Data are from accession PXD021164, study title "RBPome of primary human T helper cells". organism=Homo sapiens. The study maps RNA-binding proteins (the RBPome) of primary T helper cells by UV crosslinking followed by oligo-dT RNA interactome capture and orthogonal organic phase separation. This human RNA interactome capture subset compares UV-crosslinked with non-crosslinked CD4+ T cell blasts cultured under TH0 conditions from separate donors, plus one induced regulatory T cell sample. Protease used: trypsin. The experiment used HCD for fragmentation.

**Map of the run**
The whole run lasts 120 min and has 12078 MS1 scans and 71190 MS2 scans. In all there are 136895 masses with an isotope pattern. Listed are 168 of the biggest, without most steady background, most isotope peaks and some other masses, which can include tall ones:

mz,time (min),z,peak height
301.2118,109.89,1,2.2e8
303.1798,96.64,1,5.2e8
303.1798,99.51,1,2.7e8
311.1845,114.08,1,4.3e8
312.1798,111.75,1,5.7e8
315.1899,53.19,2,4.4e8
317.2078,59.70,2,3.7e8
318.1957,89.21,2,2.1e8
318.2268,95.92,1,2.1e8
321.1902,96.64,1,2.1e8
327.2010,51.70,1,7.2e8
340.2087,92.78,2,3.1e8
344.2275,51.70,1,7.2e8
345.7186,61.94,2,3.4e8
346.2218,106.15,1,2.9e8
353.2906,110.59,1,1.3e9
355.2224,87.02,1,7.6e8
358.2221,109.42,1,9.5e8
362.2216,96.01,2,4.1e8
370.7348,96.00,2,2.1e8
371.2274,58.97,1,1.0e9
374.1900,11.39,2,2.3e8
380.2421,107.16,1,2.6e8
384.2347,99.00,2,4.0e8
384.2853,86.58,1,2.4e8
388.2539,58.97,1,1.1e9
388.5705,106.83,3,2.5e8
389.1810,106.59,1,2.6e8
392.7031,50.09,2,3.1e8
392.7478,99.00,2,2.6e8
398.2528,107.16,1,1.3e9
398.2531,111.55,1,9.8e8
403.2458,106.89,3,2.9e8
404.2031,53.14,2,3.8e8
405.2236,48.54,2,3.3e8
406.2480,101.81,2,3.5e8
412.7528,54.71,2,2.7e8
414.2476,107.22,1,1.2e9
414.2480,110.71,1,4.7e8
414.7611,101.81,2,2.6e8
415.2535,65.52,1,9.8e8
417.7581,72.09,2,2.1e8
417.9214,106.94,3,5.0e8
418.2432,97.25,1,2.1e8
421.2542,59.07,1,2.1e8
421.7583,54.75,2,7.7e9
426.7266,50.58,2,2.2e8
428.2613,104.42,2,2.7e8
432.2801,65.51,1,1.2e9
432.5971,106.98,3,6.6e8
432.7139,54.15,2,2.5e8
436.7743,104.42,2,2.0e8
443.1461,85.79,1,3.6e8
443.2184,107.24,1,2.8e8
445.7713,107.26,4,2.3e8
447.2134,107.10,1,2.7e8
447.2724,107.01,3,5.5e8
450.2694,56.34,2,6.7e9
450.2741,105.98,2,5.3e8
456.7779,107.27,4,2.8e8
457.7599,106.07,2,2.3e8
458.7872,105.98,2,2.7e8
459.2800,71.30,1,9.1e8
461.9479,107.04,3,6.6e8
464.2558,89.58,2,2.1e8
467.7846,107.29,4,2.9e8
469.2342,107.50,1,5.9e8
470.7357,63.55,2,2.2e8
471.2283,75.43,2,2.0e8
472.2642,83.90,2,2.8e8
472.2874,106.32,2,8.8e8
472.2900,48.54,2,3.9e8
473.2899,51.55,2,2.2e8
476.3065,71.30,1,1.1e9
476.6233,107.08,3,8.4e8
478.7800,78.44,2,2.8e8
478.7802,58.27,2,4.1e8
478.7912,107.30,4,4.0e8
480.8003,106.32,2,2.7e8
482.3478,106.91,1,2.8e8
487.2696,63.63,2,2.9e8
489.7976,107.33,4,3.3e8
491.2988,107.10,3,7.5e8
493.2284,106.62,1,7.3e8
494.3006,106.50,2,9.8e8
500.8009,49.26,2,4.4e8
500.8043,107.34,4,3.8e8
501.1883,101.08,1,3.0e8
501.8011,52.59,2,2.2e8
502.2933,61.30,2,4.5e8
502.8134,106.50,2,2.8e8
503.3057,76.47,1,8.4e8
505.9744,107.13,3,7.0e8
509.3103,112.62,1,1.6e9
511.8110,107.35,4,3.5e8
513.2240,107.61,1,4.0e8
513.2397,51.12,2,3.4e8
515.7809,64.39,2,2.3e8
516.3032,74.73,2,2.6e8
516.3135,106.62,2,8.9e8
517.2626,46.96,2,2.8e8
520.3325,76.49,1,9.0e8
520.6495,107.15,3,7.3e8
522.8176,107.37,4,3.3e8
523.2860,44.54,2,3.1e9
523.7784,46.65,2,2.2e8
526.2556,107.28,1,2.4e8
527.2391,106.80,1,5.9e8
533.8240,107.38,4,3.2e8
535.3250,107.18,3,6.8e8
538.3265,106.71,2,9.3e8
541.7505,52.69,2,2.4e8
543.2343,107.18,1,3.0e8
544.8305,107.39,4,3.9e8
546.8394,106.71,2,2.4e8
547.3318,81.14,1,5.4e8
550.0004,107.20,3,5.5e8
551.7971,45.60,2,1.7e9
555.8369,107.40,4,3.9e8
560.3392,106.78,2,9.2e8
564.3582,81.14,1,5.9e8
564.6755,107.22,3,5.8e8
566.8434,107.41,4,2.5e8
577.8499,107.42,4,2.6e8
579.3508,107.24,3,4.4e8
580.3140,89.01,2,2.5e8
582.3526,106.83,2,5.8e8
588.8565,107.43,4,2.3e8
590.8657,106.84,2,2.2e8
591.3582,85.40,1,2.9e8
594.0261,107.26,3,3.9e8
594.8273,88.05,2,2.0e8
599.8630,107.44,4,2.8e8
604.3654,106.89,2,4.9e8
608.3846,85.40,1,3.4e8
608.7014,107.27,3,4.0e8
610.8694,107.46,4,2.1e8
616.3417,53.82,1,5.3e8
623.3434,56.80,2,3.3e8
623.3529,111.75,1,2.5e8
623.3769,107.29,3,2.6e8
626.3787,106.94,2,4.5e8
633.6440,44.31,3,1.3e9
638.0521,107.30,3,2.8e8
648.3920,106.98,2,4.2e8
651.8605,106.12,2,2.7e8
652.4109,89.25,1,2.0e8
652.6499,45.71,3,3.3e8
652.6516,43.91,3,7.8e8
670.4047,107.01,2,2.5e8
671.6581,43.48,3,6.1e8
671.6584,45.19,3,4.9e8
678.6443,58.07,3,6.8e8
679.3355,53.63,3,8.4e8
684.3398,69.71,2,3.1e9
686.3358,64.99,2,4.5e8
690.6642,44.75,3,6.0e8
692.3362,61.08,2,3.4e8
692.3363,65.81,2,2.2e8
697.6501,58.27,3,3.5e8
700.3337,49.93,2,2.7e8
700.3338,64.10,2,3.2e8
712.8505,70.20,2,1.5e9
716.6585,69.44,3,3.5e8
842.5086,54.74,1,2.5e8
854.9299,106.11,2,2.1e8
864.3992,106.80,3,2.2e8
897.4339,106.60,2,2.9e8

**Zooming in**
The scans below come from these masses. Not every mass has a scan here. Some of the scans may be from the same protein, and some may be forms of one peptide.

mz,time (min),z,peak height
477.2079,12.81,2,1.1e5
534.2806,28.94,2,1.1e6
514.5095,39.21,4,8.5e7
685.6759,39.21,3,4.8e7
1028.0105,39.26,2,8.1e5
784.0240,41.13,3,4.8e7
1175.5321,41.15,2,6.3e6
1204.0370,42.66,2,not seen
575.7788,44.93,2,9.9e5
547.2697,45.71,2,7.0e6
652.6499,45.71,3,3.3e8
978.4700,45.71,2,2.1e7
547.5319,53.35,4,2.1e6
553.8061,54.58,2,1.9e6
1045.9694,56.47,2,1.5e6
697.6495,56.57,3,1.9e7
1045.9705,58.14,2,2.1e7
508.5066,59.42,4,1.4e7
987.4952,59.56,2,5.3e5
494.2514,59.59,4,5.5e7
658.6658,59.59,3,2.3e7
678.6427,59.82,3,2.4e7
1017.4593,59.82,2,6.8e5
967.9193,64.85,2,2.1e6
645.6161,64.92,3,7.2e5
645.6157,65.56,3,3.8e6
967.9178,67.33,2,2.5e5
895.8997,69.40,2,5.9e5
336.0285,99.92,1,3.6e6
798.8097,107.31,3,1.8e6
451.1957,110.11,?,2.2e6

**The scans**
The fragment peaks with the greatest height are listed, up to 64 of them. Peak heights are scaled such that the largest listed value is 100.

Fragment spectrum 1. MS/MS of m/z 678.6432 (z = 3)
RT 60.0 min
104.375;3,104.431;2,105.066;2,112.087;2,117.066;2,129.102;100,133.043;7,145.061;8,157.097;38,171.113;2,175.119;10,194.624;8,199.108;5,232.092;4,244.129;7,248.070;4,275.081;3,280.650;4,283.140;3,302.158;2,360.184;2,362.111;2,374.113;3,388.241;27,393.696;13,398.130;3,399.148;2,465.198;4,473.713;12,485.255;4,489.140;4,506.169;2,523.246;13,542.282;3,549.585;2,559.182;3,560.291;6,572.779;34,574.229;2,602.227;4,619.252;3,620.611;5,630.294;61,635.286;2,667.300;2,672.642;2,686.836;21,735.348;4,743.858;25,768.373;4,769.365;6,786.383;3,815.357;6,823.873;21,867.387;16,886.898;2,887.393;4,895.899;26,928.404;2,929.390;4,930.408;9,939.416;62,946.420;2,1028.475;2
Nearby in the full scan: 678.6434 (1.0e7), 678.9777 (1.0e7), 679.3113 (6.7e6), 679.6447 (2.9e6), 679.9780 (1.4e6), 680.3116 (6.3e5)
Sequence: GVSGSC[+57.0215]NIDVVC[+57.0215]PEGDGRR [99%]
From: Protease 1 (P15636, Achromobacter lyticus), a common contaminant
Identified fragments: y1 +R (175.119) | y3 +GR (388.241) | y3++ (194.624) | y5 +GD (560.291) | y5++ (280.650) | y7 +PE (786.383) | y7++ (393.696) | y8 +C[+57.0215] (946.420) | y8++ (473.713) | y9++ +V (523.246) | y10++ +V (572.779) | y11++ +D (630.294) | y12++ +I (686.836) | y13++ +N (743.858) | y14++ +C[+57.0215] (823.873) | y15++ +S (867.387) | y16++ +G (895.899) | y17++ +S (939.416) | b2 +GV (157.097) | b3 +S (244.129) | b18++ (930.408) | y4-H2O (485.255) | y5-H2O (542.282) | y7-H2O (768.373) | y7-NH3 (769.365) | y8-H2O (928.404) | y8-NH3 (929.390) | y8-NH3++ (465.198) | y13-NH3++ (735.348) | y14-NH3++ (815.357) | y16-H2O++ (886.898) | y16-NH3++ (887.393) | b4-H2O (283.140) | a2 (129.102) | precursor-H2O+++ (672.642) | internal-SG-CO (117.066) | internal-SG (145.061) | internal-SGS (232.092) | internal-SC[+57.0215] (248.070) | internal-C[+57.0215]N (275.081) | internal-SC[+57.0215]N (362.111) | internal-PEGD (399.148) | immonium R-NH3 (112.087) | immonium C(cam) (133.043)

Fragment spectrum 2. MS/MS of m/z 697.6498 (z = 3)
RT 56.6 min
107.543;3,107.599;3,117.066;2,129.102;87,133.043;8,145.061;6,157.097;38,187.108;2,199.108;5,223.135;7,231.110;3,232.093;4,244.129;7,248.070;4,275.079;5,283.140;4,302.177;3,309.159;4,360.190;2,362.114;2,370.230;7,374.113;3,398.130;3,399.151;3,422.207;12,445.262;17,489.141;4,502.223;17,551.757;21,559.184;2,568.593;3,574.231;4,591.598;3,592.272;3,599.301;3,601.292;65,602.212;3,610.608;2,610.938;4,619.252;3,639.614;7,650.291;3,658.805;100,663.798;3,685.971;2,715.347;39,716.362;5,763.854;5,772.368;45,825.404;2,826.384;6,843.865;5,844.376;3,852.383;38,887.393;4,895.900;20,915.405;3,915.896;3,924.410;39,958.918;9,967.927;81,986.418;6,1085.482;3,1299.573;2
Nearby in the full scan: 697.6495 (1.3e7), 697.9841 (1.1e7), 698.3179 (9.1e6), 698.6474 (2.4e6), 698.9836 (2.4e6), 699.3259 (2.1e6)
Sequence: no reliable match

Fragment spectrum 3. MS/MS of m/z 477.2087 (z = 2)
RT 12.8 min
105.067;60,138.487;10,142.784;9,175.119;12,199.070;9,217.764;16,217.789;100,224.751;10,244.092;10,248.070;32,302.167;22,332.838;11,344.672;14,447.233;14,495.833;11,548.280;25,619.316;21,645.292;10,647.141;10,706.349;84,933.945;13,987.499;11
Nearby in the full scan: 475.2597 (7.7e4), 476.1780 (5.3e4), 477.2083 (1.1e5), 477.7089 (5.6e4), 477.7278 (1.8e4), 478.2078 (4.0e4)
Sequence: SC[+57.0215]SATGTNR [99%]
From: Protease 1 (P15636, Achromobacter lyticus), a common contaminant
Identified fragments: y1 +R (175.119) | y4 +GTN (447.233) | y5 +T (548.280) | y6 +A (619.316) | y7 +S (706.349) | b2 +SC[+57.0215] (248.070) | y7-H2O++ (344.672)

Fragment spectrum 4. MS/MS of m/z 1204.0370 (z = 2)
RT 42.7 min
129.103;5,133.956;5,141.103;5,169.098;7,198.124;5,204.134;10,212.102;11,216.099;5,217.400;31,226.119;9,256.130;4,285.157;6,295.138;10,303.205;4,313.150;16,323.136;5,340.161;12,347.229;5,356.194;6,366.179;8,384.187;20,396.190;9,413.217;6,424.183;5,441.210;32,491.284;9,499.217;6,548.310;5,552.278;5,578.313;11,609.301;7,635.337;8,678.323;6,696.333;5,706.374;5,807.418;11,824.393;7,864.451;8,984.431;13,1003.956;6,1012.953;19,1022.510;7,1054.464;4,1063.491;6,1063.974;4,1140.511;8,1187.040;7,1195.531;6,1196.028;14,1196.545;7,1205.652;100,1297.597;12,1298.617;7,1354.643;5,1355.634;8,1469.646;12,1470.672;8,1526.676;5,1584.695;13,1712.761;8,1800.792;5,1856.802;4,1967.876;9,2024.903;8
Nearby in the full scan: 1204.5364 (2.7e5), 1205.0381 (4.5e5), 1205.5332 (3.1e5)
Sequence: [+57.0215]-APNTPASGANGDGSMSQTQSGSTVK [75%] / something else [25%]
From: Protease 1 (P15636, Achromobacter lyticus), a common contaminant, if the peptide is right
Identified fragments: y3 +TVK (347.229) | y5 +GS (491.284) | y6 +S (578.313) | y7 +Q (706.374) | y8 +T (807.418) | y10 +SQ (1022.510) | y13 +GSM (1297.597) | y15 +GD (1469.646) | b2 +[+57.0215]-AP (226.119) | b3 +N (340.161) | b4 +T (441.210) | b6 +PA (609.301) | b7 +S (696.333) | b9 +GA (824.393) | y1-H2O (129.103) | b3-NH3 (323.136) | b4-NH3 (424.183) | b7-H2O (678.323) | a2 (198.124) | a4 (413.217) | precursor-NH3++ (1195.531) | internal-ASG (216.099) | internal-PAS (256.130) | internal-PNT-H2O (295.138) | internal-PNT (313.150) | internal-NTPA (384.187) | precursor-NH3++ 13C (1196.028)

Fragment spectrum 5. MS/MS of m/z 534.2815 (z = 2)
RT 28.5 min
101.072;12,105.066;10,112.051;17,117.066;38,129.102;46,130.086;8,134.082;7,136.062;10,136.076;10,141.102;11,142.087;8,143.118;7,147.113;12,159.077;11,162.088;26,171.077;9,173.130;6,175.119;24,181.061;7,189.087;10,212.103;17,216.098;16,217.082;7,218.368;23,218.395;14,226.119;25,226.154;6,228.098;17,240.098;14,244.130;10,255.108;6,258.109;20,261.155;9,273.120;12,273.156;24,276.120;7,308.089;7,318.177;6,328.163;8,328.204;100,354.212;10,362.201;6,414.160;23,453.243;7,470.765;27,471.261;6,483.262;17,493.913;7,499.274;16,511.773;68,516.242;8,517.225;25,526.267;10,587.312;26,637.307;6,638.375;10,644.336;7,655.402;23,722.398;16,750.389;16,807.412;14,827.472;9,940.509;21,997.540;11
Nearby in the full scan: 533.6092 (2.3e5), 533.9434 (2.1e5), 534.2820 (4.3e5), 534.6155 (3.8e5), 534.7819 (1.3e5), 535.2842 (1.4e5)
Sequence: FITEKMGNK [90%]
From: Dynein axonemal heavy chain 14 (DNAH14, Q0VDD8)
Identified fragments: y1 +K (147.113) | y3 +GN (318.177) | b2 +FI (261.155) | b3 +T (362.201) | b6 +EKM (750.389) | b7 +G (807.412) | y1-H2O (129.102) | y1-NH3 (130.086) | y2-NH3 (244.130)

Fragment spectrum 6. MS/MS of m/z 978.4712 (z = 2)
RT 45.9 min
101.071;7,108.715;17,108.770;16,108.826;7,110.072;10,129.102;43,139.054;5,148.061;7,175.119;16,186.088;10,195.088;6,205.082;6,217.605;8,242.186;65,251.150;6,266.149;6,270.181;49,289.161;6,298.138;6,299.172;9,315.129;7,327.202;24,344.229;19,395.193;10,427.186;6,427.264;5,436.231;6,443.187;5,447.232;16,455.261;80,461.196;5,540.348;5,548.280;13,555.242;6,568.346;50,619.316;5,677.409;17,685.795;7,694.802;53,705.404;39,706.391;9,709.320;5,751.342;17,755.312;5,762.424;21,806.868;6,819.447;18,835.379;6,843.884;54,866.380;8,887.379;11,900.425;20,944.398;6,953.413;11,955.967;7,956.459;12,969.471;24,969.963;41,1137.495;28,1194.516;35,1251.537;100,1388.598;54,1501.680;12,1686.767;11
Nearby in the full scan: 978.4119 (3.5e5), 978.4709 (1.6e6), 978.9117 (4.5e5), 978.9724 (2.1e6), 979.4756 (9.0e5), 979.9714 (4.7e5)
Compared with scan 3, the neutral mass is about 1002.52 Da heavier. Shared peaks include scan 3's y1, y4, y5 and y6.
Sequence: [+57.0215]-VLGQLHGGPSSC[+57.0215]SATGTNR [90%]
From: Protease 1 (P15636, Achromobacter lyticus), a common contaminant
Identified fragments: y1 +R (175.119) | y2 +N (289.161) | y4 +GT (447.232) | y5 +T (548.280) | y6 +A (619.316) | y8 +C[+57.0215]S (866.380) | y9 +S (953.413) | y11 +PS (1137.495) | y12 +G (1194.516) | y13 +G (1251.537) | y14 +H (1388.598) | y14++ (694.802) | y15 +L (1501.680) | y15++ (751.342) | y17 +GQ (1686.767) | y17++ (843.884) | y18++ +L (900.425) | b2 +[+57.0215]-VL (270.181) | b3 +G (327.202) | b4 +Q (455.261) | b5 +L (568.346) | b6 +H (705.404) | b7 +G (762.424) | b8 +G (819.447) | y14-H2O++ (685.795) | a1 (129.102) | a2 (242.186) | a4 (427.264) | a5 (540.348) | a6 (677.409) | precursor-H2O++ (969.471) | precursor-NH3++ (969.963) | internal-GQ (186.088) | internal-HG (195.088) | internal-LH (251.150) | internal-LGQ (299.172) | internal-GQLH (436.231) | immonium Q (101.071) | immonium H (110.072)

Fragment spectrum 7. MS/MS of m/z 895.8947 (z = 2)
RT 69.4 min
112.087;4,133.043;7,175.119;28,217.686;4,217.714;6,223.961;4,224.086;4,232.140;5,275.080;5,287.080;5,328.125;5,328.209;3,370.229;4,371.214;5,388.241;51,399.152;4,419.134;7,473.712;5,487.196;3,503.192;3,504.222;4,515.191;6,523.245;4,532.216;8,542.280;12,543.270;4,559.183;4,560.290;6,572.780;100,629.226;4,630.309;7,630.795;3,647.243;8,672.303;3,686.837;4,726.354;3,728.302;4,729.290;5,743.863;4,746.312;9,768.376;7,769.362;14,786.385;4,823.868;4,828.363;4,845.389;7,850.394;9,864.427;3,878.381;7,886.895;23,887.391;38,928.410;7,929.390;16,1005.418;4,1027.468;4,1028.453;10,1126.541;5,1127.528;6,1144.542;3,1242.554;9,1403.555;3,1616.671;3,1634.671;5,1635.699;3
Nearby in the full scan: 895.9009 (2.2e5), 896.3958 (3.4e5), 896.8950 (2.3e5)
Compared with scan 1, the neutral mass is about 243.13 Da lighter. Recurring here: that scan's y5, y7, y8++, y9++, y10++, y12++, y13++ and y14++.
Sequence: GSC[+57.0215]NIDVVC[+57.0215]PEGDGRR [99%]
From: Protease 1 (P15636, Achromobacter lyticus), a common contaminant
Identified fragments: y1 +R (175.119) | y3 +GR (388.241) | y5 +GD (560.290) | y7 +PE (786.385) | y8++ +C[+57.0215] (473.712) | y9++ +V (523.245) | y10 +V (1144.542) | y10++ (572.780) | y12++ +ID (686.837) | y13++ +N (743.863) | y14++ +C[+57.0215] (823.868) | b4 (419.134) | b5 +I (532.216) | b6 +D (647.243) | b7 +V (746.312) | b8 +V (845.389) | b9 +C[+57.0215] (1005.418) | b13 (1403.555) | b15 +GR (1616.671) | y3-H2O (370.229) | y3-NH3 (371.214) | y5-H2O (542.280) | y5-NH3 (543.270) | y6-NH3 (672.303) | y7-H2O (768.376) | y7-NH3 (769.362) | y8-H2O (928.410) | y8-NH3 (929.390) | y9-H2O (1027.468) | y9-NH3 (1028.453) | y10-H2O (1126.541) | y10-NH3 (1127.528) | y11-NH3 (1242.554) | b3-H2O (287.080) | b5-NH3 (515.191) | b6-H2O (629.226) | b7-H2O (728.302) | b7-NH3 (729.290) | b8-NH3 (828.363) | a5 (504.222) | precursor-H2O++ (886.895) | precursor-NH3++ (887.391) | internal-C[+57.0215]N (275.080) | internal-PEGD (399.152) | internal-C[+57.0215]NID (503.192) | immonium R-NH3 (112.087) | immonium C(cam) (133.043)

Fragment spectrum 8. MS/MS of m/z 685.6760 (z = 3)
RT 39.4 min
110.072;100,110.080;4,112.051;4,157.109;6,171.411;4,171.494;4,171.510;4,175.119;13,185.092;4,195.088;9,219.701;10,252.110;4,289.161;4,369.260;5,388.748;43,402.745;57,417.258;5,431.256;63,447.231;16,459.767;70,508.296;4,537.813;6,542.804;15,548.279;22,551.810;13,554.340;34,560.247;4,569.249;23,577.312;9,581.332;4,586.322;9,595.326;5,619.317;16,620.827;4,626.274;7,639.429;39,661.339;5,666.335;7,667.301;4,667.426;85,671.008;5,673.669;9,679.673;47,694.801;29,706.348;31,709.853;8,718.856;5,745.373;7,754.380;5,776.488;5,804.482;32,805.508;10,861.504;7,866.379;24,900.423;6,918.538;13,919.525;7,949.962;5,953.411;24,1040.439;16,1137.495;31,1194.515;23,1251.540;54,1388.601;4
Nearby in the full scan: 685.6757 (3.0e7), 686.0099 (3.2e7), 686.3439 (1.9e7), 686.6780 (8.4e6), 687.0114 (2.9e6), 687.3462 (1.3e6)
Relative to scan 6, the neutral mass is about 99.08 Da heavier. The peaks in common include that scan's y8, y9, y11, y12, y13, y14, y14++ and y18++. Shifted by that mass: that scan's b2 to 369.260 (b3 here), b4 to 554.340 (b5 here), b5 to 667.426 (b6 here), b6 to 804.482 (b7 here), b7 to 861.504 (b8 here).
Sequence: RVLGQLHGGPSSC[+57.0215]SATGTNR [99%]
From: Protease 1 (P15636, Achromobacter lyticus), a common contaminant
Identified fragments: y1 +R (175.119) | y2 +N (289.161) | y4 +GT (447.231) | y5 +T (548.279) | y6 +A (619.317) | y7 +S (706.348) | y8 +C[+57.0215] (866.379) | y9 +S (953.411) | y10 +S (1040.439) | y11 +P (1137.495) | y11++ (569.249) | y12 +G (1194.515) | y13 +G (1251.540) | y13++ (626.274) | y14 +H (1388.601) | y14++ (694.801) | y18++ (900.423) | y19++ +V (949.962) | b3 +RVL (369.260) | b5 +GQ (554.340) | b6 +L (667.426) | b7 +H (804.482) | b7++ (402.745) | b8 +G (861.504) | b8++ (431.256) | b9++ +G (459.767) | b10++ +P (508.296) | b11++ +S (551.810) | b12++ +S (595.326) | b14++ +C[+57.0215]S (718.856) | b15++ +A (754.380) | y1-H2O (157.109) | y11-H2O++ (560.247) | b11-H2O++ (542.804) | b12-H2O++ (586.322) | b13-H2O++ (666.335) | b14-H2O++ (709.853) | b15-H2O++ (745.373) | a6 (639.429) | a7 (776.488) | precursor-H2O+++ (679.673) | internal-PS (185.092) | internal-HG (195.088) | internal-HGG (252.110) | immonium H (110.072)

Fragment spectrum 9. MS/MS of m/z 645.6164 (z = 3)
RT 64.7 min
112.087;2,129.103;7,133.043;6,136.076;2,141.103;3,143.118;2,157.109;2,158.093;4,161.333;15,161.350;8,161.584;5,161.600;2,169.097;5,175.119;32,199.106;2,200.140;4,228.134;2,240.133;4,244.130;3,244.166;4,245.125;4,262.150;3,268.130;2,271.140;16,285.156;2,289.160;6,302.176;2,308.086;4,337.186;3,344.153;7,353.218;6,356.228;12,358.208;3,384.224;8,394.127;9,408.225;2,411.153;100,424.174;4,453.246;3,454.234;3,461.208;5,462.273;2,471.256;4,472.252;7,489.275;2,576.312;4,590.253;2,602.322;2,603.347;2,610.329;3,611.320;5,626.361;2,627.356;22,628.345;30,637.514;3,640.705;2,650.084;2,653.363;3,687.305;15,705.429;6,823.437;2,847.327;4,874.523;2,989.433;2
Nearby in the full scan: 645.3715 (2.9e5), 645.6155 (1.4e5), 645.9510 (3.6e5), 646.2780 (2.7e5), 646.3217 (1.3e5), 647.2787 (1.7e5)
Sequence: none found

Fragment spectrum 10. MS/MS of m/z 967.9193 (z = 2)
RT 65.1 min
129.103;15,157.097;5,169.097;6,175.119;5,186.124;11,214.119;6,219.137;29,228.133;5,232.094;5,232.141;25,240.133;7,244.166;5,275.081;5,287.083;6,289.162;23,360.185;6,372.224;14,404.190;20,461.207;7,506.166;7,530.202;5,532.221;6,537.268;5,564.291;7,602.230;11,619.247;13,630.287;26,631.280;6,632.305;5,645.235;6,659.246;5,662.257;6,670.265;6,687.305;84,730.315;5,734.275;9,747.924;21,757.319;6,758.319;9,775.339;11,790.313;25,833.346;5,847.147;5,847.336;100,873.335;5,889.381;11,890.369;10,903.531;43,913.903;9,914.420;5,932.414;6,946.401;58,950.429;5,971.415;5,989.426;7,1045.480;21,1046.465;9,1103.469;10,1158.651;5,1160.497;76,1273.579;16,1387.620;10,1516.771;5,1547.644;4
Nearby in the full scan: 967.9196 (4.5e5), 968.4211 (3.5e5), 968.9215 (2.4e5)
Sequence: GVSGSC[+57.0215]NIDVVC[+57.0215]PEGD[+57.0215]GR [45%] / GVSGSC[+57.0215]NIDVVC[+57.0215]PE[+57.0215]GDGR [25%] / something else [30%]
From: Protease 1 (P15636, Achromobacter lyticus), a common contaminant, if the peptide is right
Identified fragments, assuming the first: y1 +R (175.119) | y2 +G (232.141) | y3 +D[+57.0215] (404.190) | y4 +G (461.207) | y6 +PE (687.305) | y7 +C[+57.0215] (847.336) | y8 +V (946.401) | y9 +V (1045.480) | y10 +D (1160.497) | y11 +I (1273.579) | y12 +N (1387.620) | y13 +C[+57.0215] (1547.644) | b2 +GV (157.097) | b7 (662.257) | b8 +I (775.339) | b9 +D (890.369) | b10 +V (989.426) | b6-H2O (530.202) | b7-NH3 (645.235) | b8-H2O (757.319) | b8-NH3 (758.319) | b9-NH3 (873.335) | b10-H2O (971.415) | a2 (129.103) | internal-NI (228.133) | internal-SGS (232.094) | internal-C[+57.0215]N (275.081)

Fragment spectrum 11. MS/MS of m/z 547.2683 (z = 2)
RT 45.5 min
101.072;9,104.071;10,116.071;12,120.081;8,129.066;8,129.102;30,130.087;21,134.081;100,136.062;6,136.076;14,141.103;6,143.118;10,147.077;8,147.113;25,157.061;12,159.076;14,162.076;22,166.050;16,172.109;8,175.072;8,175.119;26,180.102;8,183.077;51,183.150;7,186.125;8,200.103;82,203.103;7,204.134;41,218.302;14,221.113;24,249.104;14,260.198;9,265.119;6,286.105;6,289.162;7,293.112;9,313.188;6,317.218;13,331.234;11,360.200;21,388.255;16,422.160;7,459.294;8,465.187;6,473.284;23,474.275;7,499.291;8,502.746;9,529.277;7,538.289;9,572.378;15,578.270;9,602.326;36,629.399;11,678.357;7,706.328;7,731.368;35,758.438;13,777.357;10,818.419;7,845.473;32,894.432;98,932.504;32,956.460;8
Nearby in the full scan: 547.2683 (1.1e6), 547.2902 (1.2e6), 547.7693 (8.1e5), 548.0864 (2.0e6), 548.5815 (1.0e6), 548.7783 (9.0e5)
Sequence: AQYEEIANR [99%]
From: Keratin, type II cytoskeletal 5 (KRT5, P13647) (or a close relative), a common contaminant
Identified fragments: y1 +R (175.119) | y2 +N (289.162) | y3 +A (360.200) | y4 +I (473.284) | y5 +E (602.326) | y6 +E (731.368) | y7 +Y (894.432) | b2 +AQ (200.103) | y8-H2O++ (502.746) | b2-NH3 (183.077) | a2 (172.109) | immonium Q (101.072) | immonium Y (136.076)

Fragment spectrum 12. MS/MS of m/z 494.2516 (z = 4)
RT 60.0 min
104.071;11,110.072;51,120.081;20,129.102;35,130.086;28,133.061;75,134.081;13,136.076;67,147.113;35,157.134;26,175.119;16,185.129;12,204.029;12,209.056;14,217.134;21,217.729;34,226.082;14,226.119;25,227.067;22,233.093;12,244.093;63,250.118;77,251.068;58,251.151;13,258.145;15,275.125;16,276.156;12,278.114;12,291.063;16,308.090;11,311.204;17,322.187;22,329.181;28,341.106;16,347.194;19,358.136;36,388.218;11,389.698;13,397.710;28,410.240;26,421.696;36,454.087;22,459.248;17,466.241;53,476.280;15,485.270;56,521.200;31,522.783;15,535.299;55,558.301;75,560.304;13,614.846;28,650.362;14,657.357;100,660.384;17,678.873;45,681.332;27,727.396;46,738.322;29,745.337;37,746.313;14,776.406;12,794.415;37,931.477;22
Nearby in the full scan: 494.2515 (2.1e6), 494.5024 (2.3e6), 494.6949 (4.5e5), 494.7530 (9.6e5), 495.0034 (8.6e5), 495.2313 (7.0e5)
Sequence: DQNYPGAIAIHHPNVAEK [99%]
From: Protease 1 (P15636, Achromobacter lyticus), a common contaminant
Identified fragments: y1 +K (147.113) | y2 +E (276.156) | y3 +A (347.194) | y5 +NV (560.304) | y6 +P (657.357) | y6++ (329.181) | y7 +H (794.415) | y7++ (397.710) | y8 +H (931.477) | y8++ (466.241) | y9++ +I (522.783) | y10++ +A (558.301) | y11++ +I (614.846) | y12++ +A (650.362) | y13++ +G (678.873) | y14++ +P (727.396) | y14+++ (485.270) | b2 +DQ (244.093) | b3 +N (358.136) | b4 +Y (521.200) | b7 +PGA (746.313) | y1-H2O (129.102) | y1-NH3 (130.086) | y2-H2O (258.145) | y7-H2O (776.406) | b2-H2O (226.082) | b2-NH3 (227.067) | b3-NH3 (341.106) | internal-AI-CO (157.134) | internal-AI (185.129) | internal-PGA (226.119) | internal-NY-CO (250.118) | internal-IH (251.151) | internal-HH (275.125) | internal-NY (278.114) | internal-AIH (322.187) | internal-PGAIA (410.240) | internal-AIHH (459.248) | immonium H (110.072) | immonium Y (136.076)

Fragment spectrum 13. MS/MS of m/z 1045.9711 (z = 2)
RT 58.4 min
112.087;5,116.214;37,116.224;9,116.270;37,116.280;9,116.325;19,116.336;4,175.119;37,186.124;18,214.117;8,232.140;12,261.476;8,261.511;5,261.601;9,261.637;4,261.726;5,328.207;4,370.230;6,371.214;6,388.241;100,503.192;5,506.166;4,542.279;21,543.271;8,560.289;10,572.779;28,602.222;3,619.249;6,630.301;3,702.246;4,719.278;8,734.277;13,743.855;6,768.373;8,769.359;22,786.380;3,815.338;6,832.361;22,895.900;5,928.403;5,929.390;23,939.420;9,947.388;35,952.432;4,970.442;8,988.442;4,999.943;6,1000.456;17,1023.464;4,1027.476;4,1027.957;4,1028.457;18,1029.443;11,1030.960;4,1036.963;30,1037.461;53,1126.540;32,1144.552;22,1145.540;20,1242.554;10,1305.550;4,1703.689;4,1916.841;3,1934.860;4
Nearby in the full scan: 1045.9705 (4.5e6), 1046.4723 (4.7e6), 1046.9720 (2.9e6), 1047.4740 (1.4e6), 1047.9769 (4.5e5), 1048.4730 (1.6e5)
Sequence: unknown

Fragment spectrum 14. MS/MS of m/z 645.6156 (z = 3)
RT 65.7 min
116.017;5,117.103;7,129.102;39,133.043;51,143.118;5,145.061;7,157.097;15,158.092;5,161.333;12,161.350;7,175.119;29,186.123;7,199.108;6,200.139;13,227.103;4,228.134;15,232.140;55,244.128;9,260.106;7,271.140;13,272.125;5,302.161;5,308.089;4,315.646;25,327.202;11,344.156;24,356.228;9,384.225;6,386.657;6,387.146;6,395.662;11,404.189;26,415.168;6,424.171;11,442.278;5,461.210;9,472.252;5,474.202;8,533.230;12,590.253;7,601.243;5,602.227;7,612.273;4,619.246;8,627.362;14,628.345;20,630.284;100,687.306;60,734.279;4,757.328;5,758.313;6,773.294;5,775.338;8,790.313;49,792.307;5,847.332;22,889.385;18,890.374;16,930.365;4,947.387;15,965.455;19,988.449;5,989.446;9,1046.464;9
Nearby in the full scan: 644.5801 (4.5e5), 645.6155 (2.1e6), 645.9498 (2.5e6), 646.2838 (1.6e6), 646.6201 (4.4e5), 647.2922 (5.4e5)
Against scan 1, this peptide measures about 99.08 Da lighter. Recurring here: scan 1's b2, b3 and y1.
Sequence: GVSGSC[+57.0215]NID[+57.0215]VVC[+57.0215]PEGDGR [90%]
From: Protease 1 (P15636, Achromobacter lyticus), a common contaminant
Identified fragments: y1 +R (175.119) | y2 +G (232.140) | y4 +GD (404.189) | y5 +E (533.230) | y6 +P (630.284) | y6++ (315.646) | y7 +C[+57.0215] (790.313) | y7++ (395.662) | y8 +V (889.385) | y9 +V (988.449) | b2 +GV (157.097) | b3 +S (244.128) | b8 (775.338) | b9 +D[+57.0215] (947.387) | b10 +V (1046.464) | y1-NH3 (158.092) | y6-H2O (612.273) | y7-NH3 (773.294) | y7-H2O++ (386.657) | y7-NH3++ (387.146) | b8-H2O (757.328) | b8-NH3 (758.313) | b9-NH3 (930.365) | a2 (129.102) | internal-SG (145.061) | internal-PE-CO (199.108) | internal-NI-CO (200.139) | internal-PE (227.103) | internal-NI (228.134) | internal-VC[+57.0215] (260.106) | internal-D[+57.0215]V (272.125) | immonium C(cam) (133.043)

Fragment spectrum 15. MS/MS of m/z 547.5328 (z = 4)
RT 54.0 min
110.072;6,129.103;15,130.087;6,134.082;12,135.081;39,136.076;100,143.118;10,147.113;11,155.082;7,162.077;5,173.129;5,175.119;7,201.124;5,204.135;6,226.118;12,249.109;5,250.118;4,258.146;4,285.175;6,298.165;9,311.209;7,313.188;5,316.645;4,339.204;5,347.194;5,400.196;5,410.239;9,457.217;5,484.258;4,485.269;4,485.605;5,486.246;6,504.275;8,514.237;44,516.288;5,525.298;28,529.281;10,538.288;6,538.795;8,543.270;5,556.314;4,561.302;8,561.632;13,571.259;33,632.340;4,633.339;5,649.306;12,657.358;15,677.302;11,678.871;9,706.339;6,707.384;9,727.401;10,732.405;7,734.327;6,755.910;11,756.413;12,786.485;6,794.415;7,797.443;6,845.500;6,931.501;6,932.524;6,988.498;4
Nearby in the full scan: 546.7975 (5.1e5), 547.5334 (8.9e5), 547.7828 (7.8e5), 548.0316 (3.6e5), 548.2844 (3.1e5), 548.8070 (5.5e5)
Compared with scan 12, this peptide measures about 213.12 Da heavier. The peaks in common include that scan's y1, y3, y6 and y7.
Sequence: RDQNYPGAIAIH[+57.0215]HPNVAEK [70%] / something else [30%]
From: Protease 1 (P15636, Achromobacter lyticus), a common contaminant, if the peptide is right
Identified fragments: y1 +K (147.113) | y3 +AE (347.194) | y6 +PNV (657.358) | y7 +H (794.415) | y8 +H[+57.0215] (988.498) | y12++ (678.871) | y13++ +G (707.384) | y14++ +P (755.910) | y14+++ (504.275) | b3 +RDQ (400.196) | b4 +N (514.237) | b5 +Y (677.302) | b14+++ (543.270) | y1-H2O (129.103) | y1-NH3 (130.087) | y2-H2O (258.146) | b4-NH3++ (249.109) | a4 (486.246) | a5 (649.306) | internal-PG (155.082) | internal-PGA (226.118) | internal-GAIA (313.188) | internal-PGAI (339.204) | internal-PGAIA (410.239) | immonium H (110.072) | immonium Y (136.076) | y14++ 13C (756.413)

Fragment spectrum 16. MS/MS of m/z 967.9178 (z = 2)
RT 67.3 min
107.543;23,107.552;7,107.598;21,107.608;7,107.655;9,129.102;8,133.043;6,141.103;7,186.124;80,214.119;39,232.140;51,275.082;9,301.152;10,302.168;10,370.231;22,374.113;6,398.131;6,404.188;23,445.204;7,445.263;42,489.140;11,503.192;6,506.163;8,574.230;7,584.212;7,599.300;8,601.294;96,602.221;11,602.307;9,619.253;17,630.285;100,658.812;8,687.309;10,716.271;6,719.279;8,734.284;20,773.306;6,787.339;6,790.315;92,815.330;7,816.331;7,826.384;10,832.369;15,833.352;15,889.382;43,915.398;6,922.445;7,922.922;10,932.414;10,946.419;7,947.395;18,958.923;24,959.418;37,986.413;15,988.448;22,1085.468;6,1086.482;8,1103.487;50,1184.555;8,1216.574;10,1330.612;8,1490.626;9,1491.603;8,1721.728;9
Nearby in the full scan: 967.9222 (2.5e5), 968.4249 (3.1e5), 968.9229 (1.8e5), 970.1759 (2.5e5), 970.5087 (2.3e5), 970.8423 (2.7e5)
The same neutral mass as scan 14, in a different charge state, but 2 min later. A modification may sit on another residue here, which would move the fragments between the two sites. The peaks in common include scan 14's b9, y2, y4, y6, y7, y8 and y9.
Sequence: [+57.0215]-GVSGSC[+57.0215]NIDVVC[+57.0215]PEGDGR [65%] / something else [35%]
From: Protease 1 (P15636, Achromobacter lyticus), a common contaminant, if the peptide is right
Identified fragments: y2 +GR (232.140) | y4 +GD (404.188) | y6 +PE (630.285) | y7 +C[+57.0215] (790.315) | y8 +V (889.382) | y9 +V (988.448) | y10 +D (1103.487) | y11 +I (1216.574) | y12 +N (1330.612) | y13 +C[+57.0215] (1490.626) | y16 +SGS (1721.728) | b2 +[+57.0215]-GV (214.119) | b3 +S (301.152) | b5 +GS (445.204) | b7 +C[+57.0215]N (719.279) | b8 +I (832.369) | b9 +D (947.395) | y10-H2O (1085.468) | b8-NH3 (815.330) | a2 (186.124) | precursor-H2O++ (958.923) | precursor-NH3++ (959.418) | internal-C[+57.0215]N (275.082) | internal-C[+57.0215]NID (503.192) | immonium C(cam) (133.043) | b8-NH3 13C (816.331)

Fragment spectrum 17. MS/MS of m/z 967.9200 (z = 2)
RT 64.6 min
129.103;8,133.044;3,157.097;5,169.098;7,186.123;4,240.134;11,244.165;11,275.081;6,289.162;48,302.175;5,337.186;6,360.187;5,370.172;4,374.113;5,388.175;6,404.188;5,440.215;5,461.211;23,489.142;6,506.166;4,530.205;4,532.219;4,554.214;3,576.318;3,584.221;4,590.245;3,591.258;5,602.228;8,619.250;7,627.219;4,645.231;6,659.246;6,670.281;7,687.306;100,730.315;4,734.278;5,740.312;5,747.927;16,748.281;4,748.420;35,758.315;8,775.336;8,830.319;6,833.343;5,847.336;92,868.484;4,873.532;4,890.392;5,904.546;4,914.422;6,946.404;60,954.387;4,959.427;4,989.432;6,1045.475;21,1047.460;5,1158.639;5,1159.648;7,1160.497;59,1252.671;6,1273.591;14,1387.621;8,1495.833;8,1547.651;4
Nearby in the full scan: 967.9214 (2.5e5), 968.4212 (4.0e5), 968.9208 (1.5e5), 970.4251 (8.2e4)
Sequence: not identified

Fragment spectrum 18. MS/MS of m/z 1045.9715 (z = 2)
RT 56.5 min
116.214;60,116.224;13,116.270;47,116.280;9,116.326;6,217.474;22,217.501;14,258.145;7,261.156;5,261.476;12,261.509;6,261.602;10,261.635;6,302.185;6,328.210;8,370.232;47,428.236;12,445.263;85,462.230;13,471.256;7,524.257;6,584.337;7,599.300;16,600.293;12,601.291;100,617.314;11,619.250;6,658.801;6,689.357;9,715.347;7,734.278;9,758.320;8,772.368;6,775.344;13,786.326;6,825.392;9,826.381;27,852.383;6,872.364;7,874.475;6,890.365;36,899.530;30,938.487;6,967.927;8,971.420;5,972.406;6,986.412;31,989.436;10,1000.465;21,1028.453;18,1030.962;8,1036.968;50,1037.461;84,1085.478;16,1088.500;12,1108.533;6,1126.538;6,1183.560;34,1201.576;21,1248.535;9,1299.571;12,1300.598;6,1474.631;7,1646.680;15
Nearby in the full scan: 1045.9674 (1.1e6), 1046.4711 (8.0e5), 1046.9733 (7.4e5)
Sequence: none found

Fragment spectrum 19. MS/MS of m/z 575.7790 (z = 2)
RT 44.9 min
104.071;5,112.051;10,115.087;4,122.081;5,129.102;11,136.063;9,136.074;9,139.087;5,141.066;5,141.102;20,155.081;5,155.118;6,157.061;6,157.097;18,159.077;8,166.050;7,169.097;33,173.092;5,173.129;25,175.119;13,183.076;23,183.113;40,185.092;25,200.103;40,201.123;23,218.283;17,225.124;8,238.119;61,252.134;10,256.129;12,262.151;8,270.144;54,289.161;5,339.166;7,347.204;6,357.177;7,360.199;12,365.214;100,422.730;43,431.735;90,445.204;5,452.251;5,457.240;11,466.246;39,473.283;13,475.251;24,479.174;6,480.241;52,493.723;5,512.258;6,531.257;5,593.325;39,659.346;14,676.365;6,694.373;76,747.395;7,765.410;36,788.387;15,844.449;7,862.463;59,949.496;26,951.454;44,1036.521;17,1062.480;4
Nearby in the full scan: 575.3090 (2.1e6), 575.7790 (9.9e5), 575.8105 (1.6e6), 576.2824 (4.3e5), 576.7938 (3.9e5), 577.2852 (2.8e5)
Sequence: AQYEE[+57.0215]IANR [40%] / something else [60%]
From: Keratin, type II cytoskeletal 5 (KRT5, P13647) (or a close relative), a common contaminant, if the peptide is right
Identified fragments: y1 +R (175.119) | y2 +N (289.161) | y3 +A (360.199) | y4 +I (473.283) | y5 +E[+57.0215] (659.346) | y6 +E (788.387) | y7 +Y (951.454) | b2 +AQ (200.103) | y8-NH3 (1062.480) | y8-H2O++ (531.257) | b2-NH3 (183.076) | immonium Y (136.074)

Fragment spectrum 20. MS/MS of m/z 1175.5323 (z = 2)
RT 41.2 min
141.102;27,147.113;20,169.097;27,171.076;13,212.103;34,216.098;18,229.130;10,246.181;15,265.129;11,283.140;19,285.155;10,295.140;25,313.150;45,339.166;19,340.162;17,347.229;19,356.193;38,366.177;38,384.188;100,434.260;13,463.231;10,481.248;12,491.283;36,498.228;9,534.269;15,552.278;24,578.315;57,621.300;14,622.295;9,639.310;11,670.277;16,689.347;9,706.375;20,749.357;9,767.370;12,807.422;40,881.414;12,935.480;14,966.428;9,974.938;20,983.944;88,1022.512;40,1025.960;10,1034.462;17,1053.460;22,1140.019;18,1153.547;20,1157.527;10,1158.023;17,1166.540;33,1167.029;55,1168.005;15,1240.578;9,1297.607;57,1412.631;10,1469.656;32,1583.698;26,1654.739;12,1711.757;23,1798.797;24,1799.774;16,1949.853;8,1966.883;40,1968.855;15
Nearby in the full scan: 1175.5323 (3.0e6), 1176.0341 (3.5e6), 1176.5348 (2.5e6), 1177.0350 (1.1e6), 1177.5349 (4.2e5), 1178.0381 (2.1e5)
Sequence: APNTPASGANGDGSMSQTQSGSTVK [99%]
From: Protease 1 (P15636, Achromobacter lyticus), a common contaminant
Identified fragments: y1 +K (147.113) | y2 +V (246.181) | y3 +T (347.229) | y4 +S (434.260) | y5 +G (491.283) | y6 +S (578.315) | y7 +Q (706.375) | y8 +T (807.422) | y9 +Q (935.480) | y10 +S (1022.512) | y11 +M (1153.547) | y12 +S (1240.578) | y13 +G (1297.607) | y14 +D (1412.631) | y15 +G (1469.656) | y16 +N (1583.698) | y17 +A (1654.739) | y18 +G (1711.757) | y19 +S (1798.797) | y21 +PA (1966.883) | y21++ (983.944) | y22++ +T (1034.462) | y24++ +PN (1140.019) | b2 +AP (169.097) | b3 +N (283.140) | b4 +T (384.188) | b6 +PA (552.278) | b7 +S (639.310) | b9 +GA (767.370) | b10 +N (881.414) | b12 +GD (1053.460) | y7-NH3 (689.347) | y21-NH3 (1949.853) | y21-H2O++ (974.938) | y22-NH3++ (1025.960) | b3-H2O (265.129) | b4-H2O (366.177) | b5-H2O (463.231) | b6-H2O (534.269) | b7-H2O (621.300) | b9-H2O (749.357) | a2 (141.102) | a4 (356.193) | precursor-NH3++ (1167.029) | internal-PN (212.103) | internal-NT (216.098) | internal-PNT-H2O (295.140) | internal-PNT (313.150) | internal-PASGAN (498.228)

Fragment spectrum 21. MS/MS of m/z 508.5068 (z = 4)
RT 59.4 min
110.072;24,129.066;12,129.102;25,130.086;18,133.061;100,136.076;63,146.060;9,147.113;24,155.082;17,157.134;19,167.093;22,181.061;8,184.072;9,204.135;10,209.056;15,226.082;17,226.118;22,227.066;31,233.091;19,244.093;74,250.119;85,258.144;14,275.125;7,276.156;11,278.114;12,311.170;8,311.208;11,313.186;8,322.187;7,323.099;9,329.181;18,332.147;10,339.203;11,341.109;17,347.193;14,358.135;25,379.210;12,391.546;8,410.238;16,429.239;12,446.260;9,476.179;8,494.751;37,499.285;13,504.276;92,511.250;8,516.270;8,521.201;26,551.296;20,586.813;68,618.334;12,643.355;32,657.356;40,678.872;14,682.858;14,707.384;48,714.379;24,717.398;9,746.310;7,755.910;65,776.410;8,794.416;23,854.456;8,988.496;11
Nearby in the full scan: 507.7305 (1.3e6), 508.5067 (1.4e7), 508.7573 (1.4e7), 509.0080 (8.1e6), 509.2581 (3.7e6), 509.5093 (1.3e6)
Compared with scan 12, this peptide measures about 57.02 Da heavier. The peaks in common include that scan's b4, b7, y1, y2, y3, y6, y6++ and y7. Shifted by that mass, divided by the ion's charge: that scan's y8 to 988.496, y8++ to 494.751, y9++ to 551.296, y10++ to 586.813, y11++ to 643.355.
Sequence: DQNYPGAIAIH[+57.0215]HPNVAEK [75%] / something else [25%]
From: Protease 1 (P15636, Achromobacter lyticus), a common contaminant, if the peptide is right
Identified fragments: y1 +K (147.113) | y2 +E (276.156) | y3 +A (347.193) | y4 +V (446.260) | y6 +PN (657.356) | y6++ (329.181) | y7 +H (794.416) | y8 +H[+57.0215] (988.496) | y8++ (494.751) | y9++ +I (551.296) | y10++ +A (586.813) | y10+++ (391.546) | y11++ +I (643.355) | y11+++ (429.239) | y12++ +A (678.872) | y13++ +G (707.384) | y14++ +P (755.910) | y14+++ (504.276) | b2 +DQ (244.093) | b3 +N (358.135) | b4 +Y (521.201) | b7 +PGA (746.310) | y1-H2O (129.102) | y1-NH3 (130.086) | y2-H2O (258.144) | y7-H2O (776.410) | b2-H2O (226.082) | b2-NH3 (227.066) | b3-NH3 (341.109) | internal-GA (129.066) | internal-PG (155.082) | internal-PGA (226.118) | internal-NY-CO (250.119) | internal-NY (278.114) | internal-PNV (311.170) | internal-GAIA (313.186) | internal-H[+57.0215]H (332.147) | internal-PGAI (339.203) | internal-AIH[+57.0215] (379.210) | internal-PGAIA (410.238) | internal-PNVAE (511.250) | internal-AIH[+57.0215]H (516.270) | immonium H (110.072) | immonium Y (136.076)

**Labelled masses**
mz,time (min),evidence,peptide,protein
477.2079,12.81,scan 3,SC[+57.0215]SATGTNR,"Protease 1 (P15636) of Achromobacter lyticus, a contaminant"
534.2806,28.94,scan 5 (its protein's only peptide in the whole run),FITEKMGNK,DNAH14 (rests on one peptide)
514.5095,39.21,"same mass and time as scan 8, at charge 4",RVLGQLHGGPSSC[+57.0215]SATGTNR,"Protease 1 (P15636) of Achromobacter lyticus, a contaminant"
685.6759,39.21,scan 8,RVLGQLHGGPSSC[+57.0215]SATGTNR,"Protease 1 (P15636) of Achromobacter lyticus, a contaminant"
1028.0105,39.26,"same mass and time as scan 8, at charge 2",RVLGQLHGGPSSC[+57.0215]SATGTNR,"Protease 1 (P15636) of Achromobacter lyticus, a contaminant"
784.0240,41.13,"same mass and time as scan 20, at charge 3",APNTPASGANGDGSMSQTQSGSTVK,"Protease 1 (P15636) of Achromobacter lyticus, a contaminant"
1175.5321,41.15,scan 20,APNTPASGANGDGSMSQTQSGSTVK,"Protease 1 (P15636) of Achromobacter lyticus, a contaminant"
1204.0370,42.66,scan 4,[+57.0215]-APNTPASGANGDGSMSQTQSGSTVK (uncertain),"Protease 1 (P15636) of Achromobacter lyticus, a contaminant, if the peptide is right"
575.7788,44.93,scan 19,AQYEE[+57.0215]IANR (only a guess),"KRT5 (or a close relative), a contaminant, if the peptide is right"
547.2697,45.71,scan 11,AQYEEIANR,"KRT5 (or a close relative), a contaminant"
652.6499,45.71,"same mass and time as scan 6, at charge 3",[+57.0215]-VLGQLHGGPSSC[+57.0215]SATGTNR,"Protease 1 (P15636) of Achromobacter lyticus, a contaminant"
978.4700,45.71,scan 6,[+57.0215]-VLGQLHGGPSSC[+57.0215]SATGTNR,"Protease 1 (P15636) of Achromobacter lyticus, a contaminant"
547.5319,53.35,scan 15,RDQNYPGAIAIH[+57.0215]HPNVAEK (uncertain),"Protease 1 (P15636) of Achromobacter lyticus, a contaminant, if the peptide is right"
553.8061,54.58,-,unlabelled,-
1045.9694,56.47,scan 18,unlabelled,-
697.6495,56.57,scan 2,unlabelled,-
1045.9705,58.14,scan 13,unlabelled,-
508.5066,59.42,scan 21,DQNYPGAIAIH[+57.0215]HPNVAEK (uncertain),"Protease 1 (P15636) of Achromobacter lyticus, a contaminant, if the peptide is right"
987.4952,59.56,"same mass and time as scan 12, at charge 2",DQNYPGAIAIHHPNVAEK,"Protease 1 (P15636) of Achromobacter lyticus, a contaminant"
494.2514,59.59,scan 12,DQNYPGAIAIHHPNVAEK,"Protease 1 (P15636) of Achromobacter lyticus, a contaminant"
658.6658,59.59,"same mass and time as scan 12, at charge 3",DQNYPGAIAIHHPNVAEK,"Protease 1 (P15636) of Achromobacter lyticus, a contaminant"
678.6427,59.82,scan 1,GVSGSC[+57.0215]NIDVVC[+57.0215]PEGDGRR,"Protease 1 (P15636) of Achromobacter lyticus, a contaminant"
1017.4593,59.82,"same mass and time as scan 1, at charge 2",GVSGSC[+57.0215]NIDVVC[+57.0215]PEGDGRR,"Protease 1 (P15636) of Achromobacter lyticus, a contaminant"
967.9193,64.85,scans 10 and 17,GVSGSC[+57.0215]NIDVVC[+57.0215]PEGD[+57.0215]GR (only a guess),"Protease 1 (P15636) of Achromobacter lyticus, a contaminant, if the peptide is right"
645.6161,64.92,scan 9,unlabelled,-
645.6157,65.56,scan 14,GVSGSC[+57.0215]NID[+57.0215]VVC[+57.0215]PEGDGR,"Protease 1 (P15636) of Achromobacter lyticus, a contaminant"
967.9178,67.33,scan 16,[+57.0215]-GVSGSC[+57.0215]NIDVVC[+57.0215]PEGDGR (uncertain),"Protease 1 (P15636) of Achromobacter lyticus, a contaminant, if the peptide is right"
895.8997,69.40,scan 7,GSC[+57.0215]NIDVVC[+57.0215]PEGDGRR,"Protease 1 (P15636) of Achromobacter lyticus, a contaminant"
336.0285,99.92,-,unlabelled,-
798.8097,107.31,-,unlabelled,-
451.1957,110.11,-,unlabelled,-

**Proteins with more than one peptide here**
- Scans 1, 3, 6, 7, 8, 12, 14 and 20: 8 peptides of Protease 1 (P15636, Achromobacter lyticus), a common contaminant. These scans cover residues 206-224, 287-311, 343-360 and 409-428 of its 653 residues. Scans 4, 10, 15, 16 and 21 may belong here too.